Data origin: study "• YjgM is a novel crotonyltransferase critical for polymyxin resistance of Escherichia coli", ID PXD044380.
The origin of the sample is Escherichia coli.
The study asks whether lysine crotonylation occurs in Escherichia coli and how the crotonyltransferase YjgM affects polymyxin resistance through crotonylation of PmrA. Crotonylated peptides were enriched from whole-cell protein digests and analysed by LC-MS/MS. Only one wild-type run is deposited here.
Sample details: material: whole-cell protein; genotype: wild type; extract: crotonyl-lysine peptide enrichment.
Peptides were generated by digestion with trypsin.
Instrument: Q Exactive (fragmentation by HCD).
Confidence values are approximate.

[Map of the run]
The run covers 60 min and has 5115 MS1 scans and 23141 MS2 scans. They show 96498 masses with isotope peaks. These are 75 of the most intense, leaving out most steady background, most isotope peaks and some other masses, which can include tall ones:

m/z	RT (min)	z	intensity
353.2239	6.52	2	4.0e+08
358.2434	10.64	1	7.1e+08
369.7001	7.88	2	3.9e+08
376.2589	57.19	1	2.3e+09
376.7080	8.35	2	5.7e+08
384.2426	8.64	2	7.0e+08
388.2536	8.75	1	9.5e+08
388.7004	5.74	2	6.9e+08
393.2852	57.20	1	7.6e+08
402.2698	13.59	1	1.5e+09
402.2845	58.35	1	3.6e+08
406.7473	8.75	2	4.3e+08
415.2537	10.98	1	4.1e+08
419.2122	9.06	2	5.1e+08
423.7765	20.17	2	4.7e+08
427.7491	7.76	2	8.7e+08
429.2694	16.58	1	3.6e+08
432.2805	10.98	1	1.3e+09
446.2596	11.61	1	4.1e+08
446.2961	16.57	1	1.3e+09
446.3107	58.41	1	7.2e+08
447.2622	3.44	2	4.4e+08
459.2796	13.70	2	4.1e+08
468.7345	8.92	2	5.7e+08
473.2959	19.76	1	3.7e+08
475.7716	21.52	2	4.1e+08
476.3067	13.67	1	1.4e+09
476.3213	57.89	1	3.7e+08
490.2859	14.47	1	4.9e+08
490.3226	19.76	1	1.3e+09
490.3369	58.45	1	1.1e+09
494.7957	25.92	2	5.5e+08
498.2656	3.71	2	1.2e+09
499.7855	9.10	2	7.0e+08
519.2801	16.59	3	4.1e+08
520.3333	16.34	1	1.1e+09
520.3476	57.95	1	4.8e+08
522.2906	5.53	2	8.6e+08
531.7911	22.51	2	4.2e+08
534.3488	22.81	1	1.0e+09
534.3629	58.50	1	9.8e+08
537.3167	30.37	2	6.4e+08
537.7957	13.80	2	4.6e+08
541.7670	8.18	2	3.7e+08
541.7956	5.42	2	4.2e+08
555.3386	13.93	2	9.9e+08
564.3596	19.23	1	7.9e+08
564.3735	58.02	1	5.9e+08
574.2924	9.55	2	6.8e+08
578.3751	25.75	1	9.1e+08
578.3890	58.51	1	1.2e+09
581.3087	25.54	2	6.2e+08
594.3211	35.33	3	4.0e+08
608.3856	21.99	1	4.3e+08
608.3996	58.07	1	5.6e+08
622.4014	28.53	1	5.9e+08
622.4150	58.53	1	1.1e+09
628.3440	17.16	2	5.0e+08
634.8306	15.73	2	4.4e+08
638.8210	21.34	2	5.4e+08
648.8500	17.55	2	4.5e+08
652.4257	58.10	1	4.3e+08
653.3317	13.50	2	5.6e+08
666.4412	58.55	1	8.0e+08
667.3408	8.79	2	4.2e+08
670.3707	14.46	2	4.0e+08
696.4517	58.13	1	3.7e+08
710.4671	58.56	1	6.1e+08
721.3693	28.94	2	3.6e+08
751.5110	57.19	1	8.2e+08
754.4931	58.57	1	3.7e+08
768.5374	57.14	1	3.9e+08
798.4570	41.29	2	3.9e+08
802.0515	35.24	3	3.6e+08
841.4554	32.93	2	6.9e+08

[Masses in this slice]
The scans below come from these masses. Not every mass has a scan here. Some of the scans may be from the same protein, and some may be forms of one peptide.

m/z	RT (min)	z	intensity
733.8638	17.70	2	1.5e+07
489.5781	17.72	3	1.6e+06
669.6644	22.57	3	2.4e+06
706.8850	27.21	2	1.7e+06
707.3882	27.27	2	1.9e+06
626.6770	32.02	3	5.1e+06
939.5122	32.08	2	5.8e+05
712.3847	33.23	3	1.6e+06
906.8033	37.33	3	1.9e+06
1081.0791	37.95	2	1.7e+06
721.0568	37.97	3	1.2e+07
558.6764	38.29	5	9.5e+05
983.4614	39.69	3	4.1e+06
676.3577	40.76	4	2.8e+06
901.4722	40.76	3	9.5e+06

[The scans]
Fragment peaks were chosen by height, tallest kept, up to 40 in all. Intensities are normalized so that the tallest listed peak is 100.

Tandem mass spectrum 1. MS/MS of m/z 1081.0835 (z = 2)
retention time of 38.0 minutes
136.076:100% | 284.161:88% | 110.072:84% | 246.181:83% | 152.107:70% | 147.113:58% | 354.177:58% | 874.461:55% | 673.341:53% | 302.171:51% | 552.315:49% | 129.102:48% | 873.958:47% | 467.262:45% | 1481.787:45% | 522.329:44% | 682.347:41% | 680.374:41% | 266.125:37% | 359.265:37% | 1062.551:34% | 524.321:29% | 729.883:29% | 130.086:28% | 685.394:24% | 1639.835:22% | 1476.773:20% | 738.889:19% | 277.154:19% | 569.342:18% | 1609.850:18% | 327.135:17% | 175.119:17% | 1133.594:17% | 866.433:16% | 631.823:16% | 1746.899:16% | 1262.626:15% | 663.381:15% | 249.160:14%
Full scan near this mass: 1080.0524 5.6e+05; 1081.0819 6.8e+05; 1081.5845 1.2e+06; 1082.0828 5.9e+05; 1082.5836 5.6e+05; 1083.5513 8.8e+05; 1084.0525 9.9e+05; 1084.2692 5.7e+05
Assignment: STLIHQGEK(+68.03)AETLYYIVK
Match confidence: firm, 99%
Fragment ions: 147.11: y1 | 246.18: y2 | 359.27: y3 | 522.33: y4 | 685.39: y5 | 1481.79: y12 | 1609.85: y13 | 1746.90: y14 | 873.96: y14++ | 302.17: b3 | 552.32: b5 | 680.37: b6 | 866.43: b8 | 1062.55: b9 | 1133.59: b10 | 631.82: b11++ | 682.35: b12++ | 1476.77: b13 | 738.89: b13++ | 1639.84: b14 | 129.10: y1-H2O | 130.09: y1-NH3 | 284.16: b3-H2O | 673.34: b12-H2O++ | 729.88: b13-H2O++ | 524.32: a5 | 249.16: int. LY-CO | 266.13: int. HQ | 277.15: int. LY | 327.14: int. YY | 110.07: immonium H | 136.08: immonium Y | 874.46: y14++ iso1

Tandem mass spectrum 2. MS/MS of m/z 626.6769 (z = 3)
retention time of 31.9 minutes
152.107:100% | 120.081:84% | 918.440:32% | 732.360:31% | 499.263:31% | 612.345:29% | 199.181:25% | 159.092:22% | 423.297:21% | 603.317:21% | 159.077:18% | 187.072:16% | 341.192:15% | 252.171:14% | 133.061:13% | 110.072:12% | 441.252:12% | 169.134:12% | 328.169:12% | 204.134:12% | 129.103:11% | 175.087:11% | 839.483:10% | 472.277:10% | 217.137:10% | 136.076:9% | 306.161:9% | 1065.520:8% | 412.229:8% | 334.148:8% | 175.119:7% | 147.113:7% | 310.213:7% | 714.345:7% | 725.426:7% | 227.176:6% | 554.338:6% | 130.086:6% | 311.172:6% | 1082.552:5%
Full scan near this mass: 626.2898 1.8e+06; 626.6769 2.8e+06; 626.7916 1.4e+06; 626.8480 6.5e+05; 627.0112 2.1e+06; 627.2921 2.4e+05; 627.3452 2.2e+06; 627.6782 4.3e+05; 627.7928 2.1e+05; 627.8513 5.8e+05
Assignment: ILK(+68.03)MLEDQNLISAHGK
Match confidence: firm, 99%
Fragment ions: 147.11: y1 | 204.13: y2 | 341.19: y3 | 412.23: y4 | 499.26: y5 | 612.35: y6 | 725.43: y7 | 839.48: y8 | 1082.55: y10 | 227.18: b2 | 423.30: b3 | 554.34: b4 | 129.10: y1-H2O | 130.09: y1-NH3 | 1065.52: y10-NH3 | 199.18: a2 | 441.25: int. LK(+68.03)M | 110.07: immonium H

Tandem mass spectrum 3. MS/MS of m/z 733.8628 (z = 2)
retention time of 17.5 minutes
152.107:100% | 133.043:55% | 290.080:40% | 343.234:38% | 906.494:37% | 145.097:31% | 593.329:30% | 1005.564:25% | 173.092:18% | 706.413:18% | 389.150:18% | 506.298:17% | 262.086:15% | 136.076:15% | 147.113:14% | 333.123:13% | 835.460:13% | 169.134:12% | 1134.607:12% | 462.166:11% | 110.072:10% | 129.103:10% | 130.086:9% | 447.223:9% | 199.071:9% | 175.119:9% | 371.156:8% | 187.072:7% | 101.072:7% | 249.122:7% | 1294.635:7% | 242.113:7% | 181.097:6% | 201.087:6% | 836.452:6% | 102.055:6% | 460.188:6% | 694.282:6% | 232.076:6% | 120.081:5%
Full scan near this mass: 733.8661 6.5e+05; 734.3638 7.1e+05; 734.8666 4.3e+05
Assignment: TAC(+57.02)EVAEISYK(+68.03)K
Match confidence: firm, 99%
Fragment ions: 147.11: y1 | 343.23: y2 | 506.30: y3 | 593.33: y4 | 706.41: y5 | 835.46: y6 | 906.49: y7 | 1005.56: y8 | 1134.61: y9 | 1294.64: y10 | 173.09: b2 | 333.12: b3 | 462.17: b4 | 129.10: y1-H2O | 130.09: y1-NH3 | 145.10: a2 | 201.09: int. AE | 232.08: int. AC(+57.02) | 262.09: int. C(+57.02)E-CO | 290.08: int. C(+57.02)E | 389.15: int. C(+57.02)EV | 447.22: int. SYK(+68.03) | 460.19: int. AC(+57.02)EV | 102.06: immonium E | 133.04: immonium C(cam) | 136.08: immonium Y

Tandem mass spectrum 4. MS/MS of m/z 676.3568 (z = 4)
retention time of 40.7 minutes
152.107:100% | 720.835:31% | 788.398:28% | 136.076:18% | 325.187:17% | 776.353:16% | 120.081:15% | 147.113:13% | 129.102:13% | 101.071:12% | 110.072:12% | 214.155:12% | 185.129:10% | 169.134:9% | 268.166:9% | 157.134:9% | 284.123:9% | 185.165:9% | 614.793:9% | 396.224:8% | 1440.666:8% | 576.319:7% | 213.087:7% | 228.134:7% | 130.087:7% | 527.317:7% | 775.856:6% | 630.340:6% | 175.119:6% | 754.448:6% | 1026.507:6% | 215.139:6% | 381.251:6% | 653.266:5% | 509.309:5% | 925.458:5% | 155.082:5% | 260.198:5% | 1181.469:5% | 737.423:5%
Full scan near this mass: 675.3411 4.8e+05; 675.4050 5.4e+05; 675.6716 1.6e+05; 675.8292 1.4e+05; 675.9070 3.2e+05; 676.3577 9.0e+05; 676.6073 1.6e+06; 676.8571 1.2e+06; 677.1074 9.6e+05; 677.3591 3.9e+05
Assignment: IAQTLLNLAK(+68.03)QPDAMTHPDGMQIK
Match confidence: good, 90%
Fragment ions: 147.11: y1 | 260.20: y2 | 576.32: y5 | 788.40: y7 | 925.46: y8 | 1026.51: y9 | 614.79: y11++ | 1440.67: y13 | 720.84: y13++ | 185.13: b2 | 527.32: b5 | 754.45: b7 | 129.10: y1-H2O | 130.09: y1-NH3 | 775.86: y14-H2O++ | 776.35: y14-NH3++ | 396.22: b4-H2O | 509.31: b5-H2O | 737.42: b7-NH3 | 157.13: a2 | 213.09: int. PD | 215.14: int. TL | 228.13: int. LN | 268.17: int. AK(+68.03) | 284.12: int. PDA | 325.19: int. K(+68.03)Q | 381.25: int. LAK(+68.03) | 101.07: immonium Q | 110.07: immonium H

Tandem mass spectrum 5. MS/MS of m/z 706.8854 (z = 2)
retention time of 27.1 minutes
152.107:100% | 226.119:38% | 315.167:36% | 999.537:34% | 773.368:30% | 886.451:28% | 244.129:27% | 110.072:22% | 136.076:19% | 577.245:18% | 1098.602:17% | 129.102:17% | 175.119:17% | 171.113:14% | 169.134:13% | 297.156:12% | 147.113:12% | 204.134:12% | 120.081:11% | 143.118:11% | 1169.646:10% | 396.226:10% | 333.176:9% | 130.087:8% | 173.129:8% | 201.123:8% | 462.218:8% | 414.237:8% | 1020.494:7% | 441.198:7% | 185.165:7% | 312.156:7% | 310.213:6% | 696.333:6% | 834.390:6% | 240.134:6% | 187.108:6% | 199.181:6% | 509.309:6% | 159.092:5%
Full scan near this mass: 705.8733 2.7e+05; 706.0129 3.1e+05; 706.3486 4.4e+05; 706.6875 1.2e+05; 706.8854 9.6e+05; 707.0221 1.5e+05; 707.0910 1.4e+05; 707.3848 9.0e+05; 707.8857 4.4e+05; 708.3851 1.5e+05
Assignment: GSVAVLIK(+68.03)DEEGK
Match confidence: firm, 99%
Fragment ions: 147.11: y1 | 204.13: y2 | 333.18: y3 | 462.22: y4 | 577.25: y5 | 773.37: y6 | 886.45: y7 | 999.54: y8 | 1098.60: y9 | 1169.65: y10 | 244.13: b3 | 315.17: b4 | 414.24: b5 | 129.10: y1-H2O | 130.09: y1-NH3 | 187.11: y2-NH3 | 226.12: b3-H2O | 297.16: b4-H2O | 396.23: b5-H2O | 509.31: b6-H2O | 143.12: int. VA-CO | 171.11: int. VA | 310.21: int. IK(+68.03) | 312.16: int. K(+68.03)D | 441.20: int. K(+68.03)DE

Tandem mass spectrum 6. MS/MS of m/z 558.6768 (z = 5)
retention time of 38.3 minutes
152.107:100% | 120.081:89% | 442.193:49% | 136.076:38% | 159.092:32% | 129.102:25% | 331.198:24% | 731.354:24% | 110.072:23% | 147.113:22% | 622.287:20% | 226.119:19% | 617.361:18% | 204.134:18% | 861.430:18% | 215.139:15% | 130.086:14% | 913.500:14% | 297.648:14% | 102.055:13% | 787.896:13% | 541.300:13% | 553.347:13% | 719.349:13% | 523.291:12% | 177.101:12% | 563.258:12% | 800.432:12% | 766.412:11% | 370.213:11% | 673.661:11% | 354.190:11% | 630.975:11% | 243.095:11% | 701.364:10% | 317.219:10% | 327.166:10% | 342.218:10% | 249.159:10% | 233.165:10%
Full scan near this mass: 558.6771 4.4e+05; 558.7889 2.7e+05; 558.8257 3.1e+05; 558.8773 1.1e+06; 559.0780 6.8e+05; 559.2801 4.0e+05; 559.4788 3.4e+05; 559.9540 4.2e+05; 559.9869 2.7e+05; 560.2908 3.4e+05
Assignment: PQTDPTLEWFLSHC(+57.02)HIHK(+68.03)YPSK
Match confidence: tentative, 40%
Fragment ions: 147.11: y1 | 331.20: y3 | 731.35: y11++ | 787.90: y12++ | 861.43: y13++ | 226.12: b2 | 327.17: b3 | 442.19: b4 | 129.10: y1-H2O | 130.09: y1-NH3 | 622.29: b6-H2O | 215.14: int. TL | 102.06: immonium E | 110.07: immonium H | 120.08: immonium F | 136.08: immonium Y | 159.09: immonium W

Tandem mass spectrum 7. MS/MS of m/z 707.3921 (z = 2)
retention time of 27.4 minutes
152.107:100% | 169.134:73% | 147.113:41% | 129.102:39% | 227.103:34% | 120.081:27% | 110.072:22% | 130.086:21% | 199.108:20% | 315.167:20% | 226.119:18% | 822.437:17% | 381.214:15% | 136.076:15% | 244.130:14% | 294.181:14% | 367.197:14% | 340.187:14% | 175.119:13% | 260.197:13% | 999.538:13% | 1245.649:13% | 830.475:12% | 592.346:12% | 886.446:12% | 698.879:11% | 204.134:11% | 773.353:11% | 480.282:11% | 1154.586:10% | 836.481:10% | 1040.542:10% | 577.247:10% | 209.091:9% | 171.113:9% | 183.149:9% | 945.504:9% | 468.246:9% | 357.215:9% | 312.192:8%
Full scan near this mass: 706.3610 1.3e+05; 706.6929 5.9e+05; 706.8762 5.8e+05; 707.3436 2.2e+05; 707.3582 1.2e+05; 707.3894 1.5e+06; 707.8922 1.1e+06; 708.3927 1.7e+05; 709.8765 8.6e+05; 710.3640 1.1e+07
Assignment: GSVAVLIK(+68.03)DEEGK isolated at M+1
Match confidence: good, 90%
Fragment ions: 147.11: y1 | 204.13: y2 | 577.25: y5 | 886.45: y7 | 999.54: y8 | 244.13: b3 | 315.17: b4 | 129.10: y1-H2O | 130.09: y1-NH3 | 226.12: b3-H2O | 357.22: int. SVAV

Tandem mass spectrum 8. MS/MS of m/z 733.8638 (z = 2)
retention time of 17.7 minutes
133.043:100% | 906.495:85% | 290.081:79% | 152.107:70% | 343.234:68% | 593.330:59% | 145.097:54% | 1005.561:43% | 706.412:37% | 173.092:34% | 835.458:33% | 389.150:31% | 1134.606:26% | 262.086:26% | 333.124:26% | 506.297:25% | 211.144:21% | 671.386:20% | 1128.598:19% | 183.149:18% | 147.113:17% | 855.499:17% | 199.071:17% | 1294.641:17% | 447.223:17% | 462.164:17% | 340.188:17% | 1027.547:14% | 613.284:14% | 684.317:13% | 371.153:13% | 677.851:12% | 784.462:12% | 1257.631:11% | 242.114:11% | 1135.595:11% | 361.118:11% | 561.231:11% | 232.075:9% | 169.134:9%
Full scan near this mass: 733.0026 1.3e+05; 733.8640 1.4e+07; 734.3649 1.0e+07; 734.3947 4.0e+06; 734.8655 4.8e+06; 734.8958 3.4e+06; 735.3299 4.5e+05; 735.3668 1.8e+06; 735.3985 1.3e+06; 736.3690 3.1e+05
Same precursor as scan 3 and at about the same time. Recurring here: that scan's y3, y4, y5, y6, y7, y8, y9 and y10.
Assignment: TAC(+57.02)EVAEISYK(+68.03)K
Match confidence: firm, 98%
Fragment ions: 147.11: y1 | 343.23: y2 | 506.30: y3 | 593.33: y4 | 706.41: y5 | 835.46: y6 | 906.50: y7 | 1005.56: y8 | 1134.61: y9 | 1294.64: y10 | 173.09: b2 | 333.12: b3 | 462.16: b4 | 561.23: b5 | 145.10: a2 | 232.08: int. AC(+57.02) | 262.09: int. C(+57.02)E-CO | 290.08: int. C(+57.02)E | 361.12: int. AC(+57.02)E | 389.15: int. C(+57.02)EV | 447.22: int. SYK(+68.03) | 133.04: immonium C(cam)

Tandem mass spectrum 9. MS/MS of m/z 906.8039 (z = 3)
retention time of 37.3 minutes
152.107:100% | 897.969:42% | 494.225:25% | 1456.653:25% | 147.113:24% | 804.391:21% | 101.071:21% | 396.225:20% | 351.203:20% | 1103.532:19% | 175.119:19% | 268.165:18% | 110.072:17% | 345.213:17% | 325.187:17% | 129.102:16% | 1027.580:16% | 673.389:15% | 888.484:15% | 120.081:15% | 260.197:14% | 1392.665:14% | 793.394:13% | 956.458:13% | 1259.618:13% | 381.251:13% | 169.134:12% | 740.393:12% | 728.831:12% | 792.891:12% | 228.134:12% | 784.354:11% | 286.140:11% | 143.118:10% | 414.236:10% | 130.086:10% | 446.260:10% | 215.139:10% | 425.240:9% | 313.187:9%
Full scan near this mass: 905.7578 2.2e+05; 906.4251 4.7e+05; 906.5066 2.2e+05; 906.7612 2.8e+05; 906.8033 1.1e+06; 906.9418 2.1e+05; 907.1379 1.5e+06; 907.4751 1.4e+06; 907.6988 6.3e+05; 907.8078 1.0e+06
Against scan 4, the neutral mass is about 15.99 Da heavier. Recurring here: that scan's y1 and y2. Moved by the same mass, divided by the ion's charge: scan 4's y7 to 804.39, y13 to 1456.65, y13++ to 728.83.
Assignment: IAQTLLNLAK(+68.03)QPDAMTHPDGM(+15.99)QIK
Match confidence: good, 85%
Fragment ions: 147.11: y1 | 260.20: y2 | 804.39: y7 | 1456.65: y13 | 728.83: y13++ | 313.19: b3 | 414.24: b4 | 129.10: y1-H2O | 130.09: y1-NH3 | 740.39: y7-CH4SO | 1392.67: y13-CH4SO | 784.35: y14-NH3++ | 396.23: b4-H2O | 381.25: int. LAK(+68.03) | 101.07: immonium Q | 110.07: immonium H

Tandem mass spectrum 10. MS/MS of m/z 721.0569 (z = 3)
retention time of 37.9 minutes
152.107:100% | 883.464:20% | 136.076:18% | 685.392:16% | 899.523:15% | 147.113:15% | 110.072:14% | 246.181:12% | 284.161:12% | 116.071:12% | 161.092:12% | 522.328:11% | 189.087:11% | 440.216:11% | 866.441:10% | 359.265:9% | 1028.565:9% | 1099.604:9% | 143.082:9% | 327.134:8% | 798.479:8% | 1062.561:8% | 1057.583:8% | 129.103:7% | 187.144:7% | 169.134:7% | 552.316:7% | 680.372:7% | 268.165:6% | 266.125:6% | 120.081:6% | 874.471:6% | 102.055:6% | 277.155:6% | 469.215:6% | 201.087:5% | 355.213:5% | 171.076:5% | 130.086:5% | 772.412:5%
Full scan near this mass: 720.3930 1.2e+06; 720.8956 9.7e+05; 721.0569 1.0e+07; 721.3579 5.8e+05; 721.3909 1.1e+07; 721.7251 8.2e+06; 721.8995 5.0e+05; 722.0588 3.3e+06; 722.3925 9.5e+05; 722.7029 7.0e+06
Same neutral mass as scan 1, in a different charge state and at about the same time. Recurring here: that scan's b6, b8, b9, y1, y2, y3, y4 and y5.
Assignment: STLIHQGEK(+68.03)AETLYYIVK
Match confidence: firm, 99%
Fragment ions: 147.11: y1 | 246.18: y2 | 359.27: y3 | 522.33: y4 | 685.39: y5 | 798.48: y6 | 899.52: y7 | 1028.57: y8 | 1099.60: y9 | 189.09: b2 | 552.32: b5 | 680.37: b6 | 866.44: b8 | 1062.56: b9 | 129.10: y1-H2O | 130.09: y1-NH3 | 171.08: b2-H2O | 284.16: b3-H2O | 161.09: a2 | 201.09: int. AE | 266.13: int. HQ | 268.17: int. K(+68.03)A | 277.16: int. LY | 327.13: int. YY | 440.22: int. LYY | 102.06: immonium E | 110.07: immonium H | 136.08: immonium Y

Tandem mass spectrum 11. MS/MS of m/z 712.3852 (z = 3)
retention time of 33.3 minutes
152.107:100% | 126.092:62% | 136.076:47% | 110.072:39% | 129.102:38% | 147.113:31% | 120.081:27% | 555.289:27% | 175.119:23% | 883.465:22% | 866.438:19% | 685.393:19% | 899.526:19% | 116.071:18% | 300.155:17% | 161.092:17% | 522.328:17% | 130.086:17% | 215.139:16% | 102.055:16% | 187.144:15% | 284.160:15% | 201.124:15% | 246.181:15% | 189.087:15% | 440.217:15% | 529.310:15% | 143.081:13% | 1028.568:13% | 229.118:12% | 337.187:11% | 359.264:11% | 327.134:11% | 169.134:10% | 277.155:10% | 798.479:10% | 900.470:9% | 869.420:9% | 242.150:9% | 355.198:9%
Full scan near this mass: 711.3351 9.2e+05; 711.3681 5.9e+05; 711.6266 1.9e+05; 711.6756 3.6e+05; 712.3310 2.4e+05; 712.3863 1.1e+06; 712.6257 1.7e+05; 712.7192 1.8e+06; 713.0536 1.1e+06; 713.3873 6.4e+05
Against scan 10, this peptide measures about 26.02 Da lighter. Shared peaks include scan 10's y1, y2, y3, y4, y5, y6, y7 and y8.
Assignment: STLIHQGEK(+42.01)AETLYYIVK
Match confidence: good, 90%
Fragment ions: 147.11: y1 | 246.18: y2 | 359.26: y3 | 522.33: y4 | 685.39: y5 | 798.48: y6 | 899.53: y7 | 1028.57: y8 | 189.09: b2 | 866.44: b8 | 129.10: y1-H2O | 130.09: y1-NH3 | 284.16: b3-H2O | 161.09: a2 | 440.22: int. LYY | 102.06: immonium E | 110.07: immonium H | 126.09: immonium K(ac)-NH3 | 136.08: immonium Y

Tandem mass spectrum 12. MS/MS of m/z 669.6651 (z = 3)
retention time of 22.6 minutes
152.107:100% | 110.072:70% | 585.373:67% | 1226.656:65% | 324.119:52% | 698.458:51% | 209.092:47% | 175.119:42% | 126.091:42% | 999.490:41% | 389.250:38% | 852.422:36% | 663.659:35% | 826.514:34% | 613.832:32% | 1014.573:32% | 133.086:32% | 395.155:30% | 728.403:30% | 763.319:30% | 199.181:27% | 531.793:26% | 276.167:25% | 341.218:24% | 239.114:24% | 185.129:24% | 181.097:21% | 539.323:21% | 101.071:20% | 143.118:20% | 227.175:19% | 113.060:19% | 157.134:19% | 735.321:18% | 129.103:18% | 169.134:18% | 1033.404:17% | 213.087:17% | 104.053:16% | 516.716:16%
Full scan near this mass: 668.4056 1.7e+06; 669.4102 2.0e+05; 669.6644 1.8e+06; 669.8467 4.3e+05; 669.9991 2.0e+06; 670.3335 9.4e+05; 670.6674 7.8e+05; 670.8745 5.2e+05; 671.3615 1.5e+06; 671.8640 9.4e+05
Assignment: QPDAMTHPDGMQIK(+68.03)ITR
Match confidence: firm, 99%
Fragment ions: 175.12: y1 | 276.17: y2 | 389.25: y3 | 585.37: y4 | 698.46: y5 | 826.51: y6 | 1014.57: y8 | 1226.66: y10 | 613.83: y10++ | 341.22: y5-NH3++ | 209.09: b2-NH3 | 324.12: b3-NH3 | 395.16: b4-NH3 | 763.32: b7-H2O | 1033.40: b10-NH3 | 516.72: b10-H2O++ | 101.07: a1 | 663.66: p-H2O+++ | 213.09: int. PD | 239.11: int. TH | 104.05: immonium M | 110.07: immonium H

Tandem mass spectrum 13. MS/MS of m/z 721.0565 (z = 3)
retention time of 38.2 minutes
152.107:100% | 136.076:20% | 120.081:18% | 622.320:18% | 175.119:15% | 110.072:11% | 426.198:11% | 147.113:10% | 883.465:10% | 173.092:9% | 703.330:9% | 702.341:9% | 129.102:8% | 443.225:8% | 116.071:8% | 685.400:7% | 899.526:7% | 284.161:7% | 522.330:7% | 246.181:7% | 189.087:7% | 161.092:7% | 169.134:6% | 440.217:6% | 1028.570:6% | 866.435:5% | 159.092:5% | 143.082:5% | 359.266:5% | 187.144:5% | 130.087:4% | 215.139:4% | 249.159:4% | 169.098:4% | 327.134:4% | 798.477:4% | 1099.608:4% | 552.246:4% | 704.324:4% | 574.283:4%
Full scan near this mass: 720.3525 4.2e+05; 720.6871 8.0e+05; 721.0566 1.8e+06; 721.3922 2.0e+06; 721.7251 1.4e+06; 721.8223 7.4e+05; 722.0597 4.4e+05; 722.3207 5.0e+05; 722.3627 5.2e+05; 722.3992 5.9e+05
The same precursor as scan 10 and at about the same time. The peaks in common include scan 10's y2, y3, y4, y5, y6, y7, y8 and y9.
Assignment: STLIHQGEK(+68.03)AETLYYIVK
Match confidence: firm, 99%
Fragment ions: 147.11: y1 | 246.18: y2 | 359.27: y3 | 522.33: y4 | 685.40: y5 | 798.48: y6 | 899.53: y7 | 1028.57: y8 | 1099.61: y9 | 189.09: b2 | 866.44: b8 | 129.10: y1-H2O | 130.09: y1-NH3 | 284.16: b3-H2O | 161.09: a2 | 440.22: int. LYY | 110.07: immonium H | 136.08: immonium Y

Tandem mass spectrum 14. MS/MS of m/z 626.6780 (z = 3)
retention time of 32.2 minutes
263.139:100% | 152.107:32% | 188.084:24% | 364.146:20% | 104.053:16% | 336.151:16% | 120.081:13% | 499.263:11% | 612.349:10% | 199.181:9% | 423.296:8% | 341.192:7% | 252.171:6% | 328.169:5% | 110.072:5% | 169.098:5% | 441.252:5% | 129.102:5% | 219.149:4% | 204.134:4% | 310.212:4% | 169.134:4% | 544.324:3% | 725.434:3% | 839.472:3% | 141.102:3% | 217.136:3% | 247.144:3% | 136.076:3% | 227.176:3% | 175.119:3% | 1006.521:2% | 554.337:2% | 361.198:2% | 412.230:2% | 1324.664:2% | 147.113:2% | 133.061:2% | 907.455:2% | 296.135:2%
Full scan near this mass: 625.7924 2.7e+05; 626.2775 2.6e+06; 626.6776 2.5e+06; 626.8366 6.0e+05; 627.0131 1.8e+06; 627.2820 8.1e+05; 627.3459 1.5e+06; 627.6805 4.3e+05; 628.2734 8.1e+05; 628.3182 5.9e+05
Same precursor as scan 2 and at about the same time. The peaks in common include that scan's y1, y2, y3, y4, y5, y6, y7 and y8.
Assignment: ILK(+68.03)MLEDQNLISAHGK
Match confidence: firm, 99%
Fragment ions: 147.11: y1 | 204.13: y2 | 341.19: y3 | 412.23: y4 | 499.26: y5 | 612.35: y6 | 725.43: y7 | 839.47: y8 | 227.18: b2 | 423.30: b3 | 554.34: b4 | 129.10: y1-H2O | 199.18: a2 | 296.14: int. SAH | 441.25: int. LK(+68.03)M | 104.05: immonium M | 110.07: immonium H

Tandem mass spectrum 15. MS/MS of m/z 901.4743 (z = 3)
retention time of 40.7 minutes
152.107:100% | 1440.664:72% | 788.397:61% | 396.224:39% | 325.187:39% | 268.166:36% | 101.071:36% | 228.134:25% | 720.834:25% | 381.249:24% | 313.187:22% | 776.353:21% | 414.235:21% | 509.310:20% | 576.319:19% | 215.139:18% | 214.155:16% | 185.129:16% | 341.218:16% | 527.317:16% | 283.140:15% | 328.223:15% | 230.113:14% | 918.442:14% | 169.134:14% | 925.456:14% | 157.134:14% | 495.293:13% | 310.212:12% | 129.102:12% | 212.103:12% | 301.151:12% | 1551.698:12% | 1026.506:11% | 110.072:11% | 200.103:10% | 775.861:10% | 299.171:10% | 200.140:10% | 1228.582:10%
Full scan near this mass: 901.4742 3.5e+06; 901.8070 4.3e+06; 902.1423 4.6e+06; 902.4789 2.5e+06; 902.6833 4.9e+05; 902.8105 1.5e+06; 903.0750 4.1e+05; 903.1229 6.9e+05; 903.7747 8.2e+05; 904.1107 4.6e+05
The same neutral mass as scan 4, at another charge and at about the same time. Recurring here: that scan's b2, b5, y5, y7, y8, y9, y13 and y13++.
Assignment: IAQTLLNLAK(+68.03)QPDAMTHPDGMQIK
Match confidence: good, 90%
Fragment ions: 576.32: y5 | 788.40: y7 | 925.46: y8 | 1026.51: y9 | 1228.58: y11 | 1440.66: y13 | 720.83: y13++ | 918.44: y16++ | 185.13: b2 | 313.19: b3 | 414.24: b4 | 527.32: b5 | 129.10: y1-H2O | 1551.70: y14-NH3 | 775.86: y14-H2O++ | 776.35: y14-NH3++ | 396.22: b4-H2O | 509.31: b5-H2O | 157.13: a2 | 200.10: int. AQ | 200.14: int. LN-CO | 212.10: int. QT-H2O | 215.14: int. TL | 228.13: int. LN | 230.11: int. QT | 268.17: int. AK(+68.03) | 283.14: int. AQT-H2O | 299.17: int. NLA | 301.15: int. AQT | 310.21: int. TLL-H2O | 325.19: int. K(+68.03)Q | 328.22: int. TLL | 341.22: int. LLN | 381.25: int. LAK(+68.03) | 495.29: int. NLAK(+68.03) | 101.07: immonium Q | 110.07: immonium H

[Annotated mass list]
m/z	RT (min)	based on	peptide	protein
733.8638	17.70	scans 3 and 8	TAC(+57.02)EVAEISYK(+68.03)K	crp
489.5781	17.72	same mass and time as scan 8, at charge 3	TAC(+57.02)EVAEISYK(+68.03)K	crp
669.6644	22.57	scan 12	QPDAMTHPDGMQIK(+68.03)ITR	crp
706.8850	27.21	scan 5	GSVAVLIK(+68.03)DEEGK	crp
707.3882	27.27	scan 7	GSVAVLIK(+68.03)DEEGK isolated at M+1	crp
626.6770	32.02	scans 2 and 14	ILK(+68.03)MLEDQNLISAHGK	crp
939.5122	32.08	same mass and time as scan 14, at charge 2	ILK(+68.03)MLEDQNLISAHGK	crp
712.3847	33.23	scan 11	STLIHQGEK(+42.01)AETLYYIVK	crp
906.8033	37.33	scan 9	IAQTLLNLAK(+68.03)QPDAMTHPDGM(+15.99)QIK	crp
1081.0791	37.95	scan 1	STLIHQGEK(+68.03)AETLYYIVK	crp
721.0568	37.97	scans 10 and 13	STLIHQGEK(+68.03)AETLYYIVK	crp
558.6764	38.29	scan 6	PQTDPTLEWFLSHC(+57.02)HIHK(+68.03)YPSK (only a guess)	crp, if the peptide is right
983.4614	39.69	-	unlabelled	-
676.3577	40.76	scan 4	IAQTLLNLAK(+68.03)QPDAMTHPDGMQIK	crp
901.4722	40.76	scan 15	IAQTLLNLAK(+68.03)QPDAMTHPDGMQIK	crp

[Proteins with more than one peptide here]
- Scans 1, 2, 3, 4, 5, 7, 8, 9, 10, 11, 12, 13, 14 and 15: 6 peptides of cAMP-activated global transcriptional regulator CRP (crp, P0ACK0). These scans cover residues 28-58, 91-102, 144-170 and 187-202 of its 210 residues. Scan 6 may belong here too.